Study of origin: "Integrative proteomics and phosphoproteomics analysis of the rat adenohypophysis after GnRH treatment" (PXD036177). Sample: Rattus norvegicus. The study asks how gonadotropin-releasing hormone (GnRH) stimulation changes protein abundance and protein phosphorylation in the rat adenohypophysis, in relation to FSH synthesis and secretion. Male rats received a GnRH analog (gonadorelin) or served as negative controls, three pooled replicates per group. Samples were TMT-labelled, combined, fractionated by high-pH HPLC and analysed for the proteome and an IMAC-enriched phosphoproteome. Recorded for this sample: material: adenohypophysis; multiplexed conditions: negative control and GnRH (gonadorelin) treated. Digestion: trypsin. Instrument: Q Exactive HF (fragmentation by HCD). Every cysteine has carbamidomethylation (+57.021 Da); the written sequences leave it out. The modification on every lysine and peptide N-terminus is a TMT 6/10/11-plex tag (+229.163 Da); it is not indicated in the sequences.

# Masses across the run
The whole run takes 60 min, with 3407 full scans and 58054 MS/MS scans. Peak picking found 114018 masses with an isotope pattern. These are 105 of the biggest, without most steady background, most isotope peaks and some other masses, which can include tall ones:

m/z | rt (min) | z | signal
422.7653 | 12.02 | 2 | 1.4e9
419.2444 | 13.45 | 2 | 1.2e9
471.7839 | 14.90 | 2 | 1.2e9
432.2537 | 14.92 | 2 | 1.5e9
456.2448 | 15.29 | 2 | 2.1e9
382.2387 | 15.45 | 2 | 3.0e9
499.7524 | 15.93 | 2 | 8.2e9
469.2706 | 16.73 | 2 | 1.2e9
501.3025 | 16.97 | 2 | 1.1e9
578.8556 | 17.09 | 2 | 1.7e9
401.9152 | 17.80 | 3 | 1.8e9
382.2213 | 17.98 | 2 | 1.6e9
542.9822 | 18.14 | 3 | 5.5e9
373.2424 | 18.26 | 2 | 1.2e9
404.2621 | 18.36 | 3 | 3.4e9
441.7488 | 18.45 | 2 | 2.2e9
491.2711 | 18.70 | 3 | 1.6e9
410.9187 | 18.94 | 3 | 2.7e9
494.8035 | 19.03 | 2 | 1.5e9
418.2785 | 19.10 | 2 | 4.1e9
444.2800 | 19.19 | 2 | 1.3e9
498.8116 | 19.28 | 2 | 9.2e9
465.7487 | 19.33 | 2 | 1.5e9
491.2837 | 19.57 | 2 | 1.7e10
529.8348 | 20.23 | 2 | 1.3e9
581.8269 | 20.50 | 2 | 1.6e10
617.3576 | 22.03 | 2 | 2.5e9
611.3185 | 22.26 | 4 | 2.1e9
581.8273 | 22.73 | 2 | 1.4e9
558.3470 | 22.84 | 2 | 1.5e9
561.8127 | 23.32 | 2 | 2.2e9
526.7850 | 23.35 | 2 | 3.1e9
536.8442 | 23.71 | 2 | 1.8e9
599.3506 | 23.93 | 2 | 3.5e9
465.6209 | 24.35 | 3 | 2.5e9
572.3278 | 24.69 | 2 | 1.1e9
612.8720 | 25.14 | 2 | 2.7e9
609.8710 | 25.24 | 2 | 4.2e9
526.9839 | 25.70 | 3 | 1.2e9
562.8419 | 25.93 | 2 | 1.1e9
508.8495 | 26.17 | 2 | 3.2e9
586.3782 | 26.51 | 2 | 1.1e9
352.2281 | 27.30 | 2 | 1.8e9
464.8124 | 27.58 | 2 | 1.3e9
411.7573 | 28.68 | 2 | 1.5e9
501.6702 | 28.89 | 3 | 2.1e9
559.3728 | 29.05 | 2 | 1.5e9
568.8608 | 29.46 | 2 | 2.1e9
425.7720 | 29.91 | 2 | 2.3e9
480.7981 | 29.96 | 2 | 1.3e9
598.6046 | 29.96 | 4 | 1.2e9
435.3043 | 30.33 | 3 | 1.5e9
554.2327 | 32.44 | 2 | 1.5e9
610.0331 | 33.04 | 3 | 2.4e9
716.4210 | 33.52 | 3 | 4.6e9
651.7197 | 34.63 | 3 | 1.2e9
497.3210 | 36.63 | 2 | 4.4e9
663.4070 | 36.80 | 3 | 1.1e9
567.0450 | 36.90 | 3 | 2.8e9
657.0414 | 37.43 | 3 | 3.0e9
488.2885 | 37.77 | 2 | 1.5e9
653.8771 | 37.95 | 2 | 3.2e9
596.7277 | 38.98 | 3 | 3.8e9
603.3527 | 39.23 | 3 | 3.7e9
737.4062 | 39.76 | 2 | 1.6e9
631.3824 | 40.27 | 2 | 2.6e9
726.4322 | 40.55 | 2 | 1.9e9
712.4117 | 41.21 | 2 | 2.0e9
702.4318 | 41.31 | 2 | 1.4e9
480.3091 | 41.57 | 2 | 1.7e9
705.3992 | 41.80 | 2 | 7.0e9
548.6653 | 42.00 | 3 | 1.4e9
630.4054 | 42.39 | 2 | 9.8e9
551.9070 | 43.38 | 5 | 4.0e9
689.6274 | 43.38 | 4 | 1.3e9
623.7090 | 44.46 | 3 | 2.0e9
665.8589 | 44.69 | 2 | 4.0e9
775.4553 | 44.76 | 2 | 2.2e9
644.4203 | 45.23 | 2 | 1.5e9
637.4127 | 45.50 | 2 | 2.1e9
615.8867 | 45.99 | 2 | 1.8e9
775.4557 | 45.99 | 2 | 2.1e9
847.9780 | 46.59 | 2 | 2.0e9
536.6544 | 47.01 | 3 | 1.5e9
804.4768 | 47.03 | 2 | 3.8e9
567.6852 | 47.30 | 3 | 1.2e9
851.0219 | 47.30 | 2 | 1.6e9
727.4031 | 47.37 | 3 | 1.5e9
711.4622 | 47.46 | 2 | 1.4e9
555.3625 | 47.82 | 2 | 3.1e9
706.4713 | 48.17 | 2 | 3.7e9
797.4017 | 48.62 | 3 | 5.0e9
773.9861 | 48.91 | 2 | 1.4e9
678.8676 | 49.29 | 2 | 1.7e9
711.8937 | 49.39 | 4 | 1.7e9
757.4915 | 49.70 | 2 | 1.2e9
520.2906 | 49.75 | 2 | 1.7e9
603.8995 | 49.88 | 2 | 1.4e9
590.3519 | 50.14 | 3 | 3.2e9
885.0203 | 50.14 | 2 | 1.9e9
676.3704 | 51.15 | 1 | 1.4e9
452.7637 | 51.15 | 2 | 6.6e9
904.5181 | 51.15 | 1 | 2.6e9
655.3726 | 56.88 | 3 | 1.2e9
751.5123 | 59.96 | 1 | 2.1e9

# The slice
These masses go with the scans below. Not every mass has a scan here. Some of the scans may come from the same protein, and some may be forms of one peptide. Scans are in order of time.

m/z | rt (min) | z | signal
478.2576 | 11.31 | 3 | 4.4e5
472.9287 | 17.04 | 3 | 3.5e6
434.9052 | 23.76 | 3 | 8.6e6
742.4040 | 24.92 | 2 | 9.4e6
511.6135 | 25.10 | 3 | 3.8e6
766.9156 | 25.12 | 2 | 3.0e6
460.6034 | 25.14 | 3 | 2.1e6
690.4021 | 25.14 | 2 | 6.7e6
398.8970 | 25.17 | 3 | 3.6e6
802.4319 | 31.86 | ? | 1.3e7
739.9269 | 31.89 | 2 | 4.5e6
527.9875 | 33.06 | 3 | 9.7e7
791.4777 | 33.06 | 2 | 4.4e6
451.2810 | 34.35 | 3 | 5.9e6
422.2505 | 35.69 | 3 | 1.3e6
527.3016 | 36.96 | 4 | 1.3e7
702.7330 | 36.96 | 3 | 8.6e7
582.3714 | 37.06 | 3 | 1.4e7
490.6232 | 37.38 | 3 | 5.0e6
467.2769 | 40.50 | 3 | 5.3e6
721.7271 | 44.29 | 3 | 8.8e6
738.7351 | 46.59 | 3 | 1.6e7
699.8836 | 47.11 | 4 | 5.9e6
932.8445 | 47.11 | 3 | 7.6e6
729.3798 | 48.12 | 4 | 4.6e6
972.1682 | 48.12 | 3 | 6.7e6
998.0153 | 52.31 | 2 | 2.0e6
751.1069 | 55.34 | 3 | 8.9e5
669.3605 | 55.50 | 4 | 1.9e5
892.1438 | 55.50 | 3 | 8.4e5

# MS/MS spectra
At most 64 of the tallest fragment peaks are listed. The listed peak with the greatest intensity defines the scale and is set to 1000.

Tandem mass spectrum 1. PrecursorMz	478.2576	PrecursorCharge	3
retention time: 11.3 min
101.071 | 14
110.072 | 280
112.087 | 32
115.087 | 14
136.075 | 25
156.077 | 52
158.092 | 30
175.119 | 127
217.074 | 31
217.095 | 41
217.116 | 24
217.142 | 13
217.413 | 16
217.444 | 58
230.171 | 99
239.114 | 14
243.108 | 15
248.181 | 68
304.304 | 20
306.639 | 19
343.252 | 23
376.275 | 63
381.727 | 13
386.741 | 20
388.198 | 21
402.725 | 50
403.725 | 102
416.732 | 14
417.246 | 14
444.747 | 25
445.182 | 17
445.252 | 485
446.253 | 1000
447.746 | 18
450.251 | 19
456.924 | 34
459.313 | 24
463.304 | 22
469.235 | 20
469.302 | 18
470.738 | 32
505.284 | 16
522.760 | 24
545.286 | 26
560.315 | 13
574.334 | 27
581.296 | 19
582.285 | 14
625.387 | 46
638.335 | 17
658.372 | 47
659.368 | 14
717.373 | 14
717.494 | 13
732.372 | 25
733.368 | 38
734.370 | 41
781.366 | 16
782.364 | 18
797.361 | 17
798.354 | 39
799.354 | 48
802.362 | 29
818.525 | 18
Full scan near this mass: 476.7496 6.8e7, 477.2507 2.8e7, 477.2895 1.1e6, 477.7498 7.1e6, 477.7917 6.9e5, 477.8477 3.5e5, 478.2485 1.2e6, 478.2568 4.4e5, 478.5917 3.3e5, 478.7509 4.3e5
Interpreted peaks: 376.275 [y1]; 638.335 [y3]; 388.198 [y4²⁺]; 444.747 [y5²⁺]; 545.286 [b3]; 658.372 [b4]; 459.313 [y2-CH4SO]; 456.924 [prec-CH4SO³⁺]; 110.072 [immonium H]; 230.171 [whole tag]
Call: NNSLHDM[+15.9949]K
Est. probability: 85%

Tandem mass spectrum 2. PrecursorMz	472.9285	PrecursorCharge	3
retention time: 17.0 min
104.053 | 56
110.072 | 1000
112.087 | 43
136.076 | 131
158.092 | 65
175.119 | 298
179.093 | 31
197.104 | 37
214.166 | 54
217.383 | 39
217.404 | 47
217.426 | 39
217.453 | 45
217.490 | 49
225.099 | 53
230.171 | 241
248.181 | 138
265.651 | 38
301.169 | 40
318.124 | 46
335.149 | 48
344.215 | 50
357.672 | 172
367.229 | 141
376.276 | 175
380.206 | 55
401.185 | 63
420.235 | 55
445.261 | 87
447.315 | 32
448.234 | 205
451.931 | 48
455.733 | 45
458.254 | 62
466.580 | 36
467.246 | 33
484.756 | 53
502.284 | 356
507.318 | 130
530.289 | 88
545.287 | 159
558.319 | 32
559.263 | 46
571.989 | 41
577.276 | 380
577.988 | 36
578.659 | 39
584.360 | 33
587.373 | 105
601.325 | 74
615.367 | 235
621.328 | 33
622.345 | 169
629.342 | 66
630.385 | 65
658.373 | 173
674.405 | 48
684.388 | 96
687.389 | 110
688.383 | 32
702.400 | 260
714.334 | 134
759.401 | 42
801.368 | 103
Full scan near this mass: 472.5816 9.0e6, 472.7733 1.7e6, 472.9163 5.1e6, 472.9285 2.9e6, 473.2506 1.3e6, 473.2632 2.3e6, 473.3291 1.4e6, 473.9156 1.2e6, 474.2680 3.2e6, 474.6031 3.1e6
Relative to scan 1, this peptide measures about 15.99 Da lighter. The peaks in common include scan 1's b3, b4 and y1. Moved by the same mass, divided by the ion's charge: that scan's y3 to 622.345, y4²⁺ to 380.206.
Interpreted peaks: 376.276 [y1]; 507.318 [y2]; 622.345 [y3]; 759.401 [y4]; 380.206 [y4²⁺]; 344.215 [b1]; 458.254 [b2]; 545.287 [b3]; 658.373 [b4]; 455.733 [b6²⁺]; 467.246 [prec-NH3³⁺]; 104.053 [immonium M]; 110.072 [immonium H]; 230.171 [whole tag]
Call: NNSLHDMK
Est. probability: 99%
Further peaks fit a co-eluting peptide: NTGLSHELCR, charge 3, m/z 472.58; its peaks: 175.119 [y1]; 335.149 [y2]; 445.261 [b2]; 448.234 [y3]; 502.284 [b3]; 577.276 [y4]; 615.367 [b4]; 702.400 [b5]; 714.334 [y5]; 801.368 [y6]

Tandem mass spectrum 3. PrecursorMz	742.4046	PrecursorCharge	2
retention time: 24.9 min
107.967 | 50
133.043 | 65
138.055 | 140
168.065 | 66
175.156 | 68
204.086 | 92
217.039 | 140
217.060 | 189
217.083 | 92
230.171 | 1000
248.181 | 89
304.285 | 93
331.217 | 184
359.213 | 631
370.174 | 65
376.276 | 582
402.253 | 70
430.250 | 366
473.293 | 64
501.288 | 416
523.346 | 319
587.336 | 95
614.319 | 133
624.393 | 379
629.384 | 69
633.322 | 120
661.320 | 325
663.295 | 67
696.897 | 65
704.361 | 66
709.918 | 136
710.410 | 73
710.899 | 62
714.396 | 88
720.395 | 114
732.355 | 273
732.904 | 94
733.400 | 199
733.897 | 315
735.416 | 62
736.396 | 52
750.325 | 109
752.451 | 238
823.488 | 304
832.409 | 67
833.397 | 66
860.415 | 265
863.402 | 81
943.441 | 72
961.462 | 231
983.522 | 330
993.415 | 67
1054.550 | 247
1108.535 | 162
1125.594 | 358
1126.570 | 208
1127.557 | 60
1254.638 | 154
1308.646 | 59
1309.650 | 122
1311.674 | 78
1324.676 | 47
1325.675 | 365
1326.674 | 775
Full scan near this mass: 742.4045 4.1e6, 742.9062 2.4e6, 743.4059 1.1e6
Interpreted peaks: 376.276 [y1]; 523.346 [y2]; 624.393 [y3]; 752.451 [y4]; 823.488 [y5]; 983.522 [y6]; 1054.550 [y7]; 1125.594 [y8]; 359.213 [b1]; 430.250 [b2]; 501.288 [b3]; 661.320 [b4]; 732.355 [b5]; 860.415 [b6]; 961.462 [b7]; 1108.535 [b8]; 331.217 [a1]; 402.253 [a2]; 473.293 [a3]; 633.322 [a4]; 704.361 [a5]; 733.400 [prec-H2O²⁺]; 733.897 [prec-NH3²⁺]; 133.043 [immonium C(cam)]; 230.171 [whole tag]
Call: EAACAQTFK
Est. probability: 99%

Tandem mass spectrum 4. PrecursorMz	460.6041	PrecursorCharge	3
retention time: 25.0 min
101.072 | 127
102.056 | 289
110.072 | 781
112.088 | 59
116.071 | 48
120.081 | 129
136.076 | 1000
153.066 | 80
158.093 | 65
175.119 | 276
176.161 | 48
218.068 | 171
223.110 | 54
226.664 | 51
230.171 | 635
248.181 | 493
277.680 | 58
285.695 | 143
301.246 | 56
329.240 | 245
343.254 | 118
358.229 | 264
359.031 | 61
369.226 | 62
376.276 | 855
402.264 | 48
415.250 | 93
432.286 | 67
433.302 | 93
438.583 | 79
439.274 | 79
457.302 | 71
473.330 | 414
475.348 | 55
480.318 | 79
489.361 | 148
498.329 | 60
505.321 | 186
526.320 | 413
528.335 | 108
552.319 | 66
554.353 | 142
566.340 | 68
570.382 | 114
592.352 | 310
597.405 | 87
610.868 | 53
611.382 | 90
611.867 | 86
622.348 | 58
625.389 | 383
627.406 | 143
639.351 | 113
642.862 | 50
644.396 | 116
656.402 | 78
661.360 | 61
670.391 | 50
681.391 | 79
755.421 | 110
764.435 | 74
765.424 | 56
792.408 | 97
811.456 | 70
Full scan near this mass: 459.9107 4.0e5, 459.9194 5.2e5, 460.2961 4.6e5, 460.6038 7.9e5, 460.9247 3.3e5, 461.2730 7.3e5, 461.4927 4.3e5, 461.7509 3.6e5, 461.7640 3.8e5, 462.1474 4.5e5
Interpreted peaks: 376.276 [y1]; 505.321 [y2]; 592.352 [y3]; 755.421 [y4]; 358.229 [b2]; 526.320 [b4]; 625.389 [b5]; 102.056 [immonium E]; 136.076 [immonium Y]; 230.171 [whole tag]
Call: GAPAVYSEK
Est. probability: 99%

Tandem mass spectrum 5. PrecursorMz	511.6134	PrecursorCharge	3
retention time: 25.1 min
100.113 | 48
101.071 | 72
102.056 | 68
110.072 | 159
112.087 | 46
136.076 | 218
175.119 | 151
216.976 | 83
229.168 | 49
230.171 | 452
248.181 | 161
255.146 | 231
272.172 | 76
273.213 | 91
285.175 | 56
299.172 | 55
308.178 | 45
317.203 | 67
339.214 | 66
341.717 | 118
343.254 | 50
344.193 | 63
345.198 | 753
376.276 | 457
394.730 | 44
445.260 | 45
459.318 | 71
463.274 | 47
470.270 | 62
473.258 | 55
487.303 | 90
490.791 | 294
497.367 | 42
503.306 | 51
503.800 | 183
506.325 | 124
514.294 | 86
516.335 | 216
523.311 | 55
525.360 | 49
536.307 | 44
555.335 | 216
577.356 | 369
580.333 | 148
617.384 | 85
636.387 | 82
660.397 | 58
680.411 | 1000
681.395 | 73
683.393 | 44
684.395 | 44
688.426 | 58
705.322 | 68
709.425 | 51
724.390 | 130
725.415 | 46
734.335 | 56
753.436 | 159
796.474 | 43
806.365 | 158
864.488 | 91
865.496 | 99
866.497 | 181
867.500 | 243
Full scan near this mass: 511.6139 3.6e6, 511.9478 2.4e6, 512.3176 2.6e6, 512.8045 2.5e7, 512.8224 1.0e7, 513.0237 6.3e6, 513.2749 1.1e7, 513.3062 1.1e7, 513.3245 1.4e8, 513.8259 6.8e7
Interpreted peaks: 376.276 [y1]; 523.311 [y2]; 580.333 [y3]; 343.254 [b1]; 577.356 [b3]; 724.390 [b4]; 516.335 [y3-CH4SO]; 617.384 [y4-CH4SO]; 660.397 [b4-CH4SO]; 101.071 [immonium Q]; 136.076 [immonium Y]; 230.171 [whole tag]
Call: LYAM[+15.9949]QTGM[+15.9949]K
Est. probability: 99%

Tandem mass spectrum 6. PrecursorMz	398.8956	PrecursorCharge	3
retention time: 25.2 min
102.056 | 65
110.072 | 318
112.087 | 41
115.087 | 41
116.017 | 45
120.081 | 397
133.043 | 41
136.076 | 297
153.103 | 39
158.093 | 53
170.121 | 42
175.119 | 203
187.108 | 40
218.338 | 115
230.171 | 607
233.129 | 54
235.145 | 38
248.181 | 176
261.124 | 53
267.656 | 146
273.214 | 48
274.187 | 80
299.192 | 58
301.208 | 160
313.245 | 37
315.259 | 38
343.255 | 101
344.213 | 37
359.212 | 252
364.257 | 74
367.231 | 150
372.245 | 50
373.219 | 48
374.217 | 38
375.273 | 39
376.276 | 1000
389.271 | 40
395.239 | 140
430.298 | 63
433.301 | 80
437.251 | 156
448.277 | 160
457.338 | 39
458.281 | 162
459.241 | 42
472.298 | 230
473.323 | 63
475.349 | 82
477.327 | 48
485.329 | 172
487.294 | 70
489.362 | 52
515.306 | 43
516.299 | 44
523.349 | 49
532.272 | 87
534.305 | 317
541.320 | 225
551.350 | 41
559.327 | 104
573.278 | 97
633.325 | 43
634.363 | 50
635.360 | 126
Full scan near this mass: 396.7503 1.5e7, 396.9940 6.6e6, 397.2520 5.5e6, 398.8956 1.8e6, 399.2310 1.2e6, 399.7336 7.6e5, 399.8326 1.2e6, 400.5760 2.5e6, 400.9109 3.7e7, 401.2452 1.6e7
Interpreted peaks: 175.119 [y1]; 274.187 [y2]; 437.251 [y3]; 534.305 [y4]; 267.656 [y4²⁺]; 359.212 [b1]; 458.281 [b2]; 559.327 [b3]; 158.093 [y1-NH3]; 541.320 [b3-H2O]; 102.056 [immonium E]; 112.087 [immonium R-NH3]; 136.076 [immonium Y]; 230.171 [whole tag]
Call: EVTTPYVR with an M+1 precursor
Est. probability: 90%

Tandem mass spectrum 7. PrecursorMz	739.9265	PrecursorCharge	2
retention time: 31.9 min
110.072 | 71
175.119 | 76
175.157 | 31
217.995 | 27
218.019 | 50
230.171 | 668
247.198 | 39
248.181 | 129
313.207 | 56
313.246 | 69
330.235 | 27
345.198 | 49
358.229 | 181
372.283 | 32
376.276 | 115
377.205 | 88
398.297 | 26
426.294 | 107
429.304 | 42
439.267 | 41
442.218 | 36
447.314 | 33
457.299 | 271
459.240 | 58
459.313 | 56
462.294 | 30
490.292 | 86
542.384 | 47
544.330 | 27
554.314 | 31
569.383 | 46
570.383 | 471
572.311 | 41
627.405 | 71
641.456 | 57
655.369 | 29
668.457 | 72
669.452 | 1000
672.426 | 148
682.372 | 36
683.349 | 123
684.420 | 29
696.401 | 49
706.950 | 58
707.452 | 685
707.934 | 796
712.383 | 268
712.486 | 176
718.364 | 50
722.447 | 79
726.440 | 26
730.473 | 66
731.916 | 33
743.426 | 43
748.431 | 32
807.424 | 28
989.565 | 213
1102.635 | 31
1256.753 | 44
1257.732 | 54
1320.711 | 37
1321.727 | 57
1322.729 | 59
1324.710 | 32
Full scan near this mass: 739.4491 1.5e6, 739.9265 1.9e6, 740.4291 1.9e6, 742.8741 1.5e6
Interpreted peaks: 376.276 [y1]; 447.314 [y2]; 672.426 [y4]; 989.565 [y7]; 1102.635 [y8]; 377.205 [b1]; 490.292 [b2]; 807.424 [b5]; 429.304 [y2-H2O]; 426.294 [b2-CH4SO]; 743.426 [b5-CH4SO]; 462.294 [a2]; 230.171 [whole tag]
Call: M[+15.9949]IPGYPQAK
Est. probability: 90%

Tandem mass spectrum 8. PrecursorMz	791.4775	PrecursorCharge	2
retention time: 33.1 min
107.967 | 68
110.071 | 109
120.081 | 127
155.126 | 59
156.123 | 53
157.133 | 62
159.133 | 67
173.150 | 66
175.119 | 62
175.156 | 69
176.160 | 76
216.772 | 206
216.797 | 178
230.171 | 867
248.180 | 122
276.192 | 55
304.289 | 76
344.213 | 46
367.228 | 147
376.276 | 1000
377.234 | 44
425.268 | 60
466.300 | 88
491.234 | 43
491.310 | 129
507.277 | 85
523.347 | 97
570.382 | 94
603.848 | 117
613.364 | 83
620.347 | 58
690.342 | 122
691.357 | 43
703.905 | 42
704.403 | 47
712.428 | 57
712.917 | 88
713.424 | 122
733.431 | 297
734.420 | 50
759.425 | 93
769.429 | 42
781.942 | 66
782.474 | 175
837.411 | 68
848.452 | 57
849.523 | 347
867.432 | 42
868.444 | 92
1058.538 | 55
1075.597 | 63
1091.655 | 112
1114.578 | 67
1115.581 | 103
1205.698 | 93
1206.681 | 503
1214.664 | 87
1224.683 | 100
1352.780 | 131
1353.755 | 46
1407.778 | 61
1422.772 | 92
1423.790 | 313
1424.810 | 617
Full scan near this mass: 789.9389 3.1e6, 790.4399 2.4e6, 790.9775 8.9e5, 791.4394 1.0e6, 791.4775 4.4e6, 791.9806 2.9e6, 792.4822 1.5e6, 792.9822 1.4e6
Interpreted peaks: 376.276 [y1]; 491.310 [y2]; 620.347 [y3]; 733.431 [y4]; 848.452 [y5]; 1205.698 [y6]; 377.234 [b1]; 849.523 [b3]; 1091.655 [b5]; 1206.681 [b6]; 603.848 [b6²⁺]; 782.474 [prec-H2O²⁺]; 120.081 [immonium F]; 230.171 [whole tag]
Call: FKDLEDK
Est. probability: 99%

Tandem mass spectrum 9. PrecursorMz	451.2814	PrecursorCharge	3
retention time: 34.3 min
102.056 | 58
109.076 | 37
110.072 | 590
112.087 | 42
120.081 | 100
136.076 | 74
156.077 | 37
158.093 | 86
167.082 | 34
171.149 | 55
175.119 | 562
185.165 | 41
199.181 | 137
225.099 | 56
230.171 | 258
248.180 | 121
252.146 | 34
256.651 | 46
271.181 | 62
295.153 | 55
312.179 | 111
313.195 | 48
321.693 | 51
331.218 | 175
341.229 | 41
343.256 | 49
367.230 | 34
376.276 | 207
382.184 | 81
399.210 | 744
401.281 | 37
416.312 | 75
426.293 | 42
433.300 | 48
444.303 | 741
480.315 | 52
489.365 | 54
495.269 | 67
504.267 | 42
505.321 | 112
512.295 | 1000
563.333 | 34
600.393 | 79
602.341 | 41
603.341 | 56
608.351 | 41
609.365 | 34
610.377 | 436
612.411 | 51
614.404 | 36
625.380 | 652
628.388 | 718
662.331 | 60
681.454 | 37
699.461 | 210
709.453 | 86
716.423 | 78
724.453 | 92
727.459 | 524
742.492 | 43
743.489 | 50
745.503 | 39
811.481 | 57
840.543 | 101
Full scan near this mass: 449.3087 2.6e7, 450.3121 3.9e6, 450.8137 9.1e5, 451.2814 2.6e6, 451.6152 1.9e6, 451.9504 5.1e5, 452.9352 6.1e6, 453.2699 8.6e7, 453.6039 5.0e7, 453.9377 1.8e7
Interpreted peaks: 175.119 [y1]; 312.179 [y2]; 399.210 [y3]; 512.295 [y4]; 256.651 [y4²⁺]; 625.380 [y5]; 313.195 [y5²⁺]; 724.453 [y6]; 811.481 [y7]; 331.218 [b1]; 444.303 [b2]; 628.388 [b4]; 727.459 [b5]; 840.543 [b6]; 158.093 [y1-NH3]; 295.153 [y2-NH3]; 382.184 [y3-NH3]; 495.269 [y4-NH3]; 608.351 [y5-NH3]; 426.293 [b2-H2O]; 610.377 [b4-H2O]; 709.453 [b5-H2O]; 416.312 [a2]; 600.393 [a4]; 699.461 [a5]; 225.099 [internal SH]; 110.072 [immonium H]; 112.087 [immonium R-NH3]; 230.171 [whole tag]
Call: TIPSVIISHR
Est. probability: 99%

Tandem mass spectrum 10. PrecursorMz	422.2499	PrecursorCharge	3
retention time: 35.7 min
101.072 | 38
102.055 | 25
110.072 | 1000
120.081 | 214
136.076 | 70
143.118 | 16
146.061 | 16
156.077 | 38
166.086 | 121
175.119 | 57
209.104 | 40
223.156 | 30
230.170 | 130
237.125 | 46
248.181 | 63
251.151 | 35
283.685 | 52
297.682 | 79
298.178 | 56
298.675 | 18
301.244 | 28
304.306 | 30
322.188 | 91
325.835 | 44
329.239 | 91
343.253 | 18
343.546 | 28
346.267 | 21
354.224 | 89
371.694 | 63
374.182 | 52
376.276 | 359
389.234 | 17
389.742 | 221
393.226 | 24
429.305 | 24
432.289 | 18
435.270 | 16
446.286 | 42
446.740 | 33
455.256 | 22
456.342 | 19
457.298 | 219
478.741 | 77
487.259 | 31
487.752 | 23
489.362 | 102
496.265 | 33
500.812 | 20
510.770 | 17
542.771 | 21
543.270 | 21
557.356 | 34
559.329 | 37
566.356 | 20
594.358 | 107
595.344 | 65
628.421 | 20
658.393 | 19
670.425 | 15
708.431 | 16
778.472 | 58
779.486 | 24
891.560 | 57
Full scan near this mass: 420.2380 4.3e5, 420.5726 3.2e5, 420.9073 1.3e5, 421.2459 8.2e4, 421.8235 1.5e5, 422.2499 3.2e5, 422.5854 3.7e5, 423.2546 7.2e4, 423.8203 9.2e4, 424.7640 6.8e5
Interpreted peaks: 166.086 [y1]; 237.125 [y2]; 374.182 [y3]; 329.239 [b1]; 457.298 [b2]; 594.358 [b3]; 297.682 [b3²⁺]; 354.224 [b4²⁺]; 778.472 [b5]; 389.742 [b5²⁺]; 891.560 [b6]; 446.286 [b6²⁺]; 301.244 [a1]; 429.305 [a2]; 566.356 [a3]; 209.104 [internal HA]; 223.156 [internal HL-CO]; 251.151 [internal HL]; 322.188 [internal HLA]; 393.226 [internal ALHA]; 435.270 [internal HLAL]; 101.072 [immonium Q]; 110.072 [immonium H]; 120.081 [immonium F]; 230.170 [whole tag]
Call: VQHLALHAF
Est. probability: 99%

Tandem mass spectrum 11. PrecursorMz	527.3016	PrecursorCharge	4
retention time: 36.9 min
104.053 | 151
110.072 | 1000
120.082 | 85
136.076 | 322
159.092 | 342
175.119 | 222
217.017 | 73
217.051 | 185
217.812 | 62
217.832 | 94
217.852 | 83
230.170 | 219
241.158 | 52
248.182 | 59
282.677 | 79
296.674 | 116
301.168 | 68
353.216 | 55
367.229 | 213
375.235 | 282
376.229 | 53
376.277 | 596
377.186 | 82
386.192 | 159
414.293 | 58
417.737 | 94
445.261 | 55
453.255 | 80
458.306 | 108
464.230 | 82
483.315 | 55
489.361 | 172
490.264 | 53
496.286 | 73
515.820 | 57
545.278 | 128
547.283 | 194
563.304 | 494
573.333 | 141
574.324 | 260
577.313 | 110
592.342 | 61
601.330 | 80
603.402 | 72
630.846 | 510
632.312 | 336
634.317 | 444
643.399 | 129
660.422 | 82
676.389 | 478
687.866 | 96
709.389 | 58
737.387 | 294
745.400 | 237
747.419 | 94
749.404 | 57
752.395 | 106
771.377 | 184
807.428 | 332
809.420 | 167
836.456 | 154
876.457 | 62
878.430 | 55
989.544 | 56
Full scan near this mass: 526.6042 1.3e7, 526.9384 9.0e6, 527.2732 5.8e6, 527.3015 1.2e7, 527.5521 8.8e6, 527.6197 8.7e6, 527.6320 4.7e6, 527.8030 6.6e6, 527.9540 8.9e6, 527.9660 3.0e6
Interpreted peaks: 376.277 [y1]; 489.361 [y2]; 603.402 [y3]; 660.422 [y4]; 445.261 [b3]; 458.306 [b5²⁺]; 515.820 [b6²⁺]; 573.333 [b7²⁺]; 630.846 [b8²⁺]; 752.395 [b10²⁺]; 809.420 [b11²⁺]; 643.399 [y4-NH3]; 159.092 [immonium W]; 230.170 [whole tag]
Call: GGTLKDDDWGNIK
Est. probability: 99%
Further peaks fit a co-eluting peptide: HPQLEAVLMGTR, charge 3, m/z 527.63; its peaks: 175.119 [y1]; 464.230 [y4]; 577.313 [y5]; 592.342 [b3]; 747.419 [y7]; 876.457 [y8]; 989.544 [y9]

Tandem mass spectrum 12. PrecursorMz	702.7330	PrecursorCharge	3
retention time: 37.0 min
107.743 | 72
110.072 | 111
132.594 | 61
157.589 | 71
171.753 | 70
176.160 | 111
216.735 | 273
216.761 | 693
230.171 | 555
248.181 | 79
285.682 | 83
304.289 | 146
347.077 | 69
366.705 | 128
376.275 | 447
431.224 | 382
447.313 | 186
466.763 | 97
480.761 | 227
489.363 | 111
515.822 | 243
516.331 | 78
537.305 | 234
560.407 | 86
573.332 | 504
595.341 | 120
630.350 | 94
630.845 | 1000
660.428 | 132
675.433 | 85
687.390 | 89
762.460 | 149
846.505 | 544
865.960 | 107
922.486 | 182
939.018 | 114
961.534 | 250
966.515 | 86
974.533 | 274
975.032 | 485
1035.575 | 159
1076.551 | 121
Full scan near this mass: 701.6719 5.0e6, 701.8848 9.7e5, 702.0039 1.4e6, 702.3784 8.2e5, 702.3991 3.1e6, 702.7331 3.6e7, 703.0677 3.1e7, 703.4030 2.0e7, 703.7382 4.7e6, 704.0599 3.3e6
Same neutral mass as scan 11, in a different charge state and at about the same time. Recurring here: scan 11's b6²⁺, b7²⁺, b8²⁺, y1, y2 and y4.
Interpreted peaks: 376.275 [y1]; 489.363 [y2]; 660.428 [y4]; 846.505 [y5]; 961.534 [y6]; 1076.551 [y7]; 515.822 [b6²⁺]; 573.332 [b7²⁺]; 630.845 [b8²⁺]; 865.960 [b12²⁺]; 230.171 [whole tag]
Call: GGTLKDDDWGNIK
Est. probability: 99%

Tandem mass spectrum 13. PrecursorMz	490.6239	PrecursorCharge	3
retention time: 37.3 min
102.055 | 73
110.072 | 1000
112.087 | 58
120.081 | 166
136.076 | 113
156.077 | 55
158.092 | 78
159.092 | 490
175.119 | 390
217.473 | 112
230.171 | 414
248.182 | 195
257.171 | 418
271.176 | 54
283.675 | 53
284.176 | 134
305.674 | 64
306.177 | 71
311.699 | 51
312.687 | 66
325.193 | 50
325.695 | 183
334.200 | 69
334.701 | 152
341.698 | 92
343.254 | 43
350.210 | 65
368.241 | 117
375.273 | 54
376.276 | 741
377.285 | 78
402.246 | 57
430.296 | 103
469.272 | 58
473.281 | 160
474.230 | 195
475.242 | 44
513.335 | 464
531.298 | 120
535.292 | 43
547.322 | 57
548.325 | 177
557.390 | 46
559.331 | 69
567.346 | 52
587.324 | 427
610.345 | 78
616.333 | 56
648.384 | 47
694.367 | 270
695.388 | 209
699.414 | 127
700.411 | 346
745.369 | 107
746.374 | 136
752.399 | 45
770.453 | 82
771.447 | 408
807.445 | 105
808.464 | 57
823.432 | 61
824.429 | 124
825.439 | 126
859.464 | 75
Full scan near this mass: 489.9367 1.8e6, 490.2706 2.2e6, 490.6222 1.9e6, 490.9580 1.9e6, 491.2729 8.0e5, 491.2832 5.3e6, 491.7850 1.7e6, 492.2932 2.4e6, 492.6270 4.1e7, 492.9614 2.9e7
Interpreted peaks: 376.276 [y1]; 513.335 [y2]; 257.171 [y2²⁺]; 699.414 [y3]; 350.210 [y3²⁺]; 770.453 [y4]; 587.324 [b3]; 700.411 [b4]; 771.447 [b5]; 341.698 [y3-NH3²⁺]; 559.331 [a3]; 102.055 [immonium E]; 110.072 [immonium H]; 159.092 [immonium W]; 230.171 [whole tag]
Call: DEIIAWHK
Est. probability: 98%
Further peaks fit a co-eluting peptide: WAEELHALNR, charge 3, m/z 489.94; its peaks: 175.119 [y1]; 402.246 [y3]; 473.281 [y4]; 610.345 [y5]; 616.333 [b3]; 745.369 [b4]

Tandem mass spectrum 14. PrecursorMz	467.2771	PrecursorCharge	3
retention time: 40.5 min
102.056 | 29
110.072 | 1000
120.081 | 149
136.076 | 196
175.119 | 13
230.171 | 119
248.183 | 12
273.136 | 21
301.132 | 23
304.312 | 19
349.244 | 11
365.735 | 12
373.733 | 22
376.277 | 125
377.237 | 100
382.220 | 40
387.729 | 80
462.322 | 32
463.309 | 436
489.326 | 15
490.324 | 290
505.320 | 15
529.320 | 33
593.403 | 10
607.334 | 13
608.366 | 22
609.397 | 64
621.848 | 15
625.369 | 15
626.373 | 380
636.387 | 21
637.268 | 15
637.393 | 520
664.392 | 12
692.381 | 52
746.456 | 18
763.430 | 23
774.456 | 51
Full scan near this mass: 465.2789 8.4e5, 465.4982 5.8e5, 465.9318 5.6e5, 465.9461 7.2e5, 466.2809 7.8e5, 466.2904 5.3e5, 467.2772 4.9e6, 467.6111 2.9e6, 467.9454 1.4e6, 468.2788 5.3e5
Interpreted peaks: 376.277 [y1]; 463.309 [y2]; 626.373 [y3]; 763.430 [y4]; 382.220 [y4²⁺]; 377.237 [b1]; 490.324 [b2]; 637.393 [b3]; 774.456 [b4]; 387.729 [b4²⁺]; 608.366 [y3-H2O]; 349.244 [a1]; 609.397 [a3]; 746.456 [a4]; 273.136 [internal HY-CO]; 301.132 [internal HY]; 110.072 [immonium H]; 120.081 [immonium F]; 136.076 [immonium Y]; 230.171 [whole tag]
Call: FLFHYSK
Est. probability: 99%

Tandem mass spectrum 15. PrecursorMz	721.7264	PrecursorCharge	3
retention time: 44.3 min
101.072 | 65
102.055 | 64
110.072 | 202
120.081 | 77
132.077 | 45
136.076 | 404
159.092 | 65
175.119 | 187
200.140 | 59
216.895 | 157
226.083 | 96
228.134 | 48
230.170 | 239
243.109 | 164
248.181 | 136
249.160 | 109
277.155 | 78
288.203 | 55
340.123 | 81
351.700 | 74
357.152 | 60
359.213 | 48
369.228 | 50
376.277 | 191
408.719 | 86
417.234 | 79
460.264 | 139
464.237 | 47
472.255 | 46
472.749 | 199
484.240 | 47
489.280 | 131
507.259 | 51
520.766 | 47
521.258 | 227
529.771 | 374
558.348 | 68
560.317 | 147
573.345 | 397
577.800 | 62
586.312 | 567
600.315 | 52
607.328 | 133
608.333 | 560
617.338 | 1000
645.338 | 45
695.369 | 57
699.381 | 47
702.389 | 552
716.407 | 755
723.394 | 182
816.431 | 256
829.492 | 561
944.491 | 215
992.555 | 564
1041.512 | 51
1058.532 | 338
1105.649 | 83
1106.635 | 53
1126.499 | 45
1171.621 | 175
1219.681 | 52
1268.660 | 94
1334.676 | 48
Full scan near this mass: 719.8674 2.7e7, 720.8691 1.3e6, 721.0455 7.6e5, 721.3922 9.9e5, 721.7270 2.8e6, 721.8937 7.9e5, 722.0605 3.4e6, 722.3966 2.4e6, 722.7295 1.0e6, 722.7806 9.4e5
Interpreted peaks: 175.119 [y1]; 288.203 [y2]; 489.280 [y4]; 560.317 [y5]; 617.338 [y6]; 716.407 [y7]; 829.492 [y8]; 992.555 [y9]; 1105.649 [y10]; 1219.681 [y11]; 359.213 [b1]; 460.264 [b2]; 573.345 [b3]; 702.389 [b4]; 816.431 [b5]; 944.491 [b6]; 1058.532 [b7]; 1171.621 [b8]; 1334.676 [b9]; 472.255 [y4-NH3]; 600.315 [y6-NH3]; 699.381 [y7-NH3]; 1041.512 [b7-NH3]; 200.140 [internal NL-CO]; 228.134 [internal NL]; 243.109 [internal NQ]; 249.160 [internal LY-CO]; 277.155 [internal LY]; 357.152 [internal NQN]; 101.072 [immonium Q]; 102.055 [immonium E]; 136.076 [immonium Y]; 230.170 [whole tag]
Call: ETLENQNLYLVGASNIR
Est. probability: 99%

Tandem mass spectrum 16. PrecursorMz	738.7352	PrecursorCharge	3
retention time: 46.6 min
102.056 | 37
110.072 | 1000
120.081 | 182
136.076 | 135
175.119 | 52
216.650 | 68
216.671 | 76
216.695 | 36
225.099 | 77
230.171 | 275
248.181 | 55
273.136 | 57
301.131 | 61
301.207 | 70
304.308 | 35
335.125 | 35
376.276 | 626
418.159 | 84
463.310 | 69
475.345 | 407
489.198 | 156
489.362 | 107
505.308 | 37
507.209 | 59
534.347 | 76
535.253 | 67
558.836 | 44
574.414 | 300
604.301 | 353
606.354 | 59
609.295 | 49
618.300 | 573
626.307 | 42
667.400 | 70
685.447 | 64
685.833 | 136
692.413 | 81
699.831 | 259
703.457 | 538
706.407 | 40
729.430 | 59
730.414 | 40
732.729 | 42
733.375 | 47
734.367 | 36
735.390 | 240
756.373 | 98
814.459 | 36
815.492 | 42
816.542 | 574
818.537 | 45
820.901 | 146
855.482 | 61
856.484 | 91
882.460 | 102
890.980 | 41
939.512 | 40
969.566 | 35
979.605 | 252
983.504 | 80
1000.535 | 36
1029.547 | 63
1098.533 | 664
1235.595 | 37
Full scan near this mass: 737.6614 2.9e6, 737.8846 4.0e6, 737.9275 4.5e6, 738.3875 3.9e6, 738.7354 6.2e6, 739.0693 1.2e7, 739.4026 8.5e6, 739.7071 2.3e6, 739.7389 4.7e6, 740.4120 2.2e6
Interpreted peaks: 376.276 [y1]; 475.345 [y2]; 574.414 [y3]; 703.457 [y4]; 816.542 [y5]; 979.605 [y6]; 558.836 [y7²⁺]; 301.207 [b1]; 735.390 [b5]; 882.460 [b6]; 983.504 [b7]; 1098.533 [b8]; 1235.595 [b9]; 618.300 [b9²⁺]; 699.831 [b10²⁺]; 756.373 [b11²⁺]; 820.901 [b12²⁺]; 685.447 [y4-H2O]; 609.295 [b9-H2O²⁺]; 732.729 [prec-H2O³⁺]; 273.136 [internal HY-CO]; 301.131 [internal HY]; 102.056 [immonium E]; 110.072 [immonium H]; 120.081 [immonium F]; 136.076 [immonium Y]; 230.171 [whole tag]
Call: AFGTEFTDHYIEVVK
Est. probability: 99%

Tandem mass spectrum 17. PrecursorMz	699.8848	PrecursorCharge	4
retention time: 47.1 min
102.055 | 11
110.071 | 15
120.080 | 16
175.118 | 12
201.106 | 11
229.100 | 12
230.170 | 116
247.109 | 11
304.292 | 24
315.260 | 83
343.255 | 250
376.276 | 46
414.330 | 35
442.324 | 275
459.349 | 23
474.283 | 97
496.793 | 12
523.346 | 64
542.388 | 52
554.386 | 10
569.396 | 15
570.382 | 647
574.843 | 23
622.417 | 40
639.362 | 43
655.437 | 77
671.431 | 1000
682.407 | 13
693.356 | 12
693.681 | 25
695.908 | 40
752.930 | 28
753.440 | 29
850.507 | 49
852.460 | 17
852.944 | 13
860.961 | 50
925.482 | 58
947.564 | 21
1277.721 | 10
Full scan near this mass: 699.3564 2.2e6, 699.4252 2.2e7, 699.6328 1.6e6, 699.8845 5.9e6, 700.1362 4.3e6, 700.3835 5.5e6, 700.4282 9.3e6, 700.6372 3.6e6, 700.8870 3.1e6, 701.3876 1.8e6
Interpreted peaks: 376.276 [y1]; 523.346 [y2]; 622.417 [y3]; 753.440 [y4]; 850.507 [y5]; 947.564 [y6]; 474.283 [y6²⁺]; 496.793 [b4²⁺]; 574.843 [b6²⁺]; 1277.721 [b7]; 639.362 [b7²⁺]; 695.908 [b8²⁺]; 752.930 [b9²⁺]; 860.961 [b11²⁺]; 925.482 [b12²⁺]; 852.460 [b11-NH3²⁺]; 102.055 [immonium E]; 120.080 [immonium F]; 230.170 [whole tag]
Call: EKFEGVELNTDEPPMVFK
Est. probability: 99%

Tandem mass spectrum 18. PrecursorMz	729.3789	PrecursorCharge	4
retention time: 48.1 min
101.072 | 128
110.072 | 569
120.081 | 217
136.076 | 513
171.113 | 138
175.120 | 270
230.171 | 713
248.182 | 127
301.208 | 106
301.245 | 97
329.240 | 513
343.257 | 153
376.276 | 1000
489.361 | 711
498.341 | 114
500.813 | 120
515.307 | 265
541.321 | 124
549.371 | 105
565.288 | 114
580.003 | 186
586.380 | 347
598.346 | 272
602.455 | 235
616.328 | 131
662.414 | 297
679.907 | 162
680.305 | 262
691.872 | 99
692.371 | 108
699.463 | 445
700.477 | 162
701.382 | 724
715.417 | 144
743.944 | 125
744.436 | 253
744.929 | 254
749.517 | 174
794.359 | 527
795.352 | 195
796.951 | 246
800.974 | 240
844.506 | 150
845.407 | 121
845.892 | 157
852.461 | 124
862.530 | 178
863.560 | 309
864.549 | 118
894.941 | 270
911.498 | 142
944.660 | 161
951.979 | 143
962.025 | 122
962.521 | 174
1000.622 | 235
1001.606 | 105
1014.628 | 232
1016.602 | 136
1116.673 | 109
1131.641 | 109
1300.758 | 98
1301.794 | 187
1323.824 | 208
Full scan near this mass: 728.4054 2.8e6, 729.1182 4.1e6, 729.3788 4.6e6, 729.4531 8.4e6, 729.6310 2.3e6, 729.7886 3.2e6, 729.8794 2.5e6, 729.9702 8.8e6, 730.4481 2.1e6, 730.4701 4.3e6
Interpreted peaks: 376.276 [y1]; 489.361 [y2]; 602.455 [y3]; 749.517 [y4]; 863.560 [y5]; 1000.622 [y6]; 500.813 [y6²⁺]; 679.907 [y9²⁺]; 715.417 [y10²⁺]; 796.951 [y11²⁺]; 911.498 [y13²⁺]; 962.025 [y14²⁺]; 565.288 [b3]; 794.359 [b5]; 852.461 [y12-NH3²⁺]; 101.072 [immonium Q]; 110.072 [immonium H]; 120.081 [immonium F]; 136.076 [immonium Y]; 230.171 [whole tag]; 962.521 [y14²⁺+i]
Call: STM[+15.9949]DNPTTTQYANLMHNFILK
Est. probability: 99%
Further peaks fit a co-eluting peptide: ATALIYPEELKPILR, charge 3, m/z 729.12; its peaks: 175.120 [y1]; 498.341 [y4]; 586.380 [b4]; 699.463 [b5]; 862.530 [b6]; 1323.824 [y9]

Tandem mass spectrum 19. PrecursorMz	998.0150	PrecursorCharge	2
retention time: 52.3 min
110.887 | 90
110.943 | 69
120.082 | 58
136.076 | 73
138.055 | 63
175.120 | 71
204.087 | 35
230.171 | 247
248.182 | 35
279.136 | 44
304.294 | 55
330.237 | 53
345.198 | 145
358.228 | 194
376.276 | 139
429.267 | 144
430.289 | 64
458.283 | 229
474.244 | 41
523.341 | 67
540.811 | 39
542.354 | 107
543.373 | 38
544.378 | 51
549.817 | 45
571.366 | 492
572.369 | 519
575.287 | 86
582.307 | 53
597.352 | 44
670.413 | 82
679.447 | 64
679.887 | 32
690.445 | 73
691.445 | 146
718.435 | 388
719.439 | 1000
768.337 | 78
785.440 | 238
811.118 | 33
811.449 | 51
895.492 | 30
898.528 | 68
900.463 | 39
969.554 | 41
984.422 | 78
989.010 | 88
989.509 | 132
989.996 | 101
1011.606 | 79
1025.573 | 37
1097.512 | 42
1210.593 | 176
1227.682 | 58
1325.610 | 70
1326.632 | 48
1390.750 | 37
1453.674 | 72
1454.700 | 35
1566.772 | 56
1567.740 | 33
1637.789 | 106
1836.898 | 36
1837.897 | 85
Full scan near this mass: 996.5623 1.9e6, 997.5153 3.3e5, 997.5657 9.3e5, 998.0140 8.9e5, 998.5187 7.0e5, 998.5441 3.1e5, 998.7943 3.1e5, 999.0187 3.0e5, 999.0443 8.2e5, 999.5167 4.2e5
Interpreted peaks: 175.120 [y1]; 474.244 [y5]; 768.337 [y7]; 984.422 [y9]; 1097.512 [y10]; 1210.593 [y11]; 1325.610 [y12]; 1453.674 [y13]; 1566.772 [y14]; 1637.789 [y15]; 358.228 [b1]; 429.267 [b2]; 542.354 [b3]; 670.413 [b4]; 785.440 [b5]; 898.528 [b6]; 1011.606 [b7]; 1227.682 [b9]; 1390.750 [b10]; 330.237 [a1]; 989.010 [prec-H2O²⁺]; 989.509 [prec-NH3²⁺]; 136.076 [immonium Y]; 230.171 [whole tag]
Call: QALQDLLSEYMGNAGR
Est. probability: 99%

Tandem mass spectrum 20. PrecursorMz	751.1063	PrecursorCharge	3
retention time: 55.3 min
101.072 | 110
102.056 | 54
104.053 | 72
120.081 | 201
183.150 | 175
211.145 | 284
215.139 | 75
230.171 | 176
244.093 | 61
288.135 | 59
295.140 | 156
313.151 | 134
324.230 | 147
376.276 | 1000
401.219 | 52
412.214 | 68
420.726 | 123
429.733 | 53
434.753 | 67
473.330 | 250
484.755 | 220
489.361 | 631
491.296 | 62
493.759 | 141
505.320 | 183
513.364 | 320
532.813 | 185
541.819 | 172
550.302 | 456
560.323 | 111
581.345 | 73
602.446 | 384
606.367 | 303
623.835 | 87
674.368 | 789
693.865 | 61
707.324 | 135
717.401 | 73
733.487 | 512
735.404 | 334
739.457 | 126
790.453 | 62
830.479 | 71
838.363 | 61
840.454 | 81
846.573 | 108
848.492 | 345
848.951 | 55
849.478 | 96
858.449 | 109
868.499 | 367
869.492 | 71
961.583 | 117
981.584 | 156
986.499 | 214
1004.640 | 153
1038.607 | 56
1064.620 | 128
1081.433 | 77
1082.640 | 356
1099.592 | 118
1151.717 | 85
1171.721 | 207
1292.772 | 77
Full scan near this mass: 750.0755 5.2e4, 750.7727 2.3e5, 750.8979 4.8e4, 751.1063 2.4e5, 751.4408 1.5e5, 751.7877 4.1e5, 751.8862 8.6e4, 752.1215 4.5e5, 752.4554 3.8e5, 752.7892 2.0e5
Interpreted peaks: 376.276 [y1]; 489.361 [y2]; 602.446 [y3]; 733.487 [y4]; 846.573 [y5]; 1004.640 [y7]; 1151.717 [y8]; 560.323 [b4]; 674.368 [b5]; 858.449 [b7]; 986.499 [b8]; 1099.592 [b9]; 840.454 [b7-H2O]; 295.140 [internal PSQ-H2O]; 313.151 [internal PSQ]; 101.072 [immonium Q]; 104.053 [immonium M]; 120.081 [immonium F]; 230.171 [whole tag]
Call: ATSANPSQLFGTLMILK with an M+1 precursor
Est. probability: 99%

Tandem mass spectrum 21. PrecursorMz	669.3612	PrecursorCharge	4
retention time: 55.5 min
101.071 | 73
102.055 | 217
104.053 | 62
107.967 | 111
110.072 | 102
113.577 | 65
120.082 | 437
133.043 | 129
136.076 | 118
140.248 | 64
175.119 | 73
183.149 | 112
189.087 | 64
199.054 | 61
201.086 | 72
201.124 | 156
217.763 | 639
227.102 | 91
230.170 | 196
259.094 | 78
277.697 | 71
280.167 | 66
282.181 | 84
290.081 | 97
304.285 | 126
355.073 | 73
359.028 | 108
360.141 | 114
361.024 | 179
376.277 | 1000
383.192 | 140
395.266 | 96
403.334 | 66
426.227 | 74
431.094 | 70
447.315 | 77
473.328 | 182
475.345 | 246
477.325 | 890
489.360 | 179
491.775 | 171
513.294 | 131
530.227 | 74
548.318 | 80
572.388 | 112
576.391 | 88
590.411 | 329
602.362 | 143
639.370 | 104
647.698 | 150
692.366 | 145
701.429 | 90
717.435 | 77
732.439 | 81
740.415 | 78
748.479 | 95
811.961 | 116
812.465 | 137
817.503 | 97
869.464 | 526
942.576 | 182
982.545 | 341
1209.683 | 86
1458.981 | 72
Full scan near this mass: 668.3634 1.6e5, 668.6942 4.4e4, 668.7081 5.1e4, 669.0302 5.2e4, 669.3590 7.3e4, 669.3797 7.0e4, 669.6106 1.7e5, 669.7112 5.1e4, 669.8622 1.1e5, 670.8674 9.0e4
Interpreted peaks: 376.277 [y1]; 477.325 [y2]; 590.411 [y3]; 748.479 [y5]; 639.370 [b3]; 740.415 [b4]; 869.464 [b5]; 982.545 [b6]; 1209.683 [b8]; 102.055 [immonium E]; 120.082 [immonium F]; 133.043 [immonium C(cam)]; 136.076 [immonium Y]; 230.170 [whole tag]
Call: VFYTELLNLCEAEDSALTK
Est. probability: 99%

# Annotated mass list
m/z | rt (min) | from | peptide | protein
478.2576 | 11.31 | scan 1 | NNSLHDM[+15.9949]K | Trrap
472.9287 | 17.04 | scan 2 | NNSLHDMK | Trrap
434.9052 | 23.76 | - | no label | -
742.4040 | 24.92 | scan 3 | EAACAQTFK | Coq8b
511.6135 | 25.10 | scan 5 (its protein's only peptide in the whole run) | LYAM[+15.9949]QTGM[+15.9949]K | Vta1 (rests on one peptide)
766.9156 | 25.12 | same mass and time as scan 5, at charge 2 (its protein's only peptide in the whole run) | LYAM[+15.9949]QTGM[+15.9949]K | Vta1 (rests on one peptide)
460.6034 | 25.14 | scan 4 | GAPAVYSEK | Myo18a
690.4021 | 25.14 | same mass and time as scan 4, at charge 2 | GAPAVYSEK | Myo18a
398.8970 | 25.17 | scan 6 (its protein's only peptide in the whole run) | EVTTPYVR with an M+1 precursor | Serpina3l (or a close relative) (rests on one peptide)
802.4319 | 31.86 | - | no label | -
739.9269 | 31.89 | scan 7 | M[+15.9949]IPGYPQAK | Ano10
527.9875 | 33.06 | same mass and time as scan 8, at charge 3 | FKDLEDK | Usp14
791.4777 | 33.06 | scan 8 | FKDLEDK | Usp14
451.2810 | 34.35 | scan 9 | TIPSVIISHR | Trrap
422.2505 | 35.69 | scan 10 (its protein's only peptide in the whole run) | VQHLALHAF | Ctr9 (rests on one peptide)
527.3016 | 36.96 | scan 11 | GGTLKDDDWGNIK | Usp14
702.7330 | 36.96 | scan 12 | GGTLKDDDWGNIK | Usp14
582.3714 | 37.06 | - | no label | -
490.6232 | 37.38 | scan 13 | DEIIAWHK | Trrap
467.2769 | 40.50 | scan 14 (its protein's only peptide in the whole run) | FLFHYSK | Nmu (rests on one peptide)
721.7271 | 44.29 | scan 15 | ETLENQNLYLVGASNIR | Ano10
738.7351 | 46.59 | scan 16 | AFGTEFTDHYIEVVK | Coq8b
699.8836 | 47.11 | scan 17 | EKFEGVELNTDEPPMVFK | Usp14
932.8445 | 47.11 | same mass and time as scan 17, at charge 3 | EKFEGVELNTDEPPMVFK | Usp14
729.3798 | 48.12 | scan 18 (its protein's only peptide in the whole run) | STM[+15.9949]DNPTTTQYANLMHNFILK | Dynlrb1 (rests on one peptide)
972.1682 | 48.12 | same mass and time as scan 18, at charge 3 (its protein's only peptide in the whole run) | STM[+15.9949]DNPTTTQYANLMHNFILK | Dynlrb1 (rests on one peptide)
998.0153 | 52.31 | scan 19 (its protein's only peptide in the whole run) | QALQDLLSEYMGNAGR | Ctnna1 (rests on one peptide)
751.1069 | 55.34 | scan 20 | ATSANPSQLFGTLMILK with an M+1 precursor | Trrap
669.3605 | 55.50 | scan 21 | VFYTELLNLCEAEDSALTK | Trrap
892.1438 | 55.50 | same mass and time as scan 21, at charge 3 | VFYTELLNLCEAEDSALTK | Trrap

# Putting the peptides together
- Scans 1, 2, 9, 13, 20 and 21: 5 peptides of Transformation/transcription domain-associated protein (Trrap, A0ABK0M266). These scans cover residues 998-1007, 1335-1353, 2266-2282, 2968-2975 and 3816-3823 of its 3899 residues.
- Scans 3 and 16: 2 peptides of Atypical kinase COQ8B, mitochondrial (Coq8b, Q6AY19). These scans cover residues 286-294 and 388-402 of its 528 residues.
- Scans 7 and 15: 2 peptides of Anoctamin (Ano10, A0ABK0LE79). These scans cover residues 218-234 and 298-306 of its 844 residues.
- Scans 8, 11, 12 and 17: 3 peptides of Ubiquitin carboxyl-terminal hydrolase (Usp14, Q5U2N2). These scans cover residues 13-30, 50-62 and 374-380 of its 493 residues.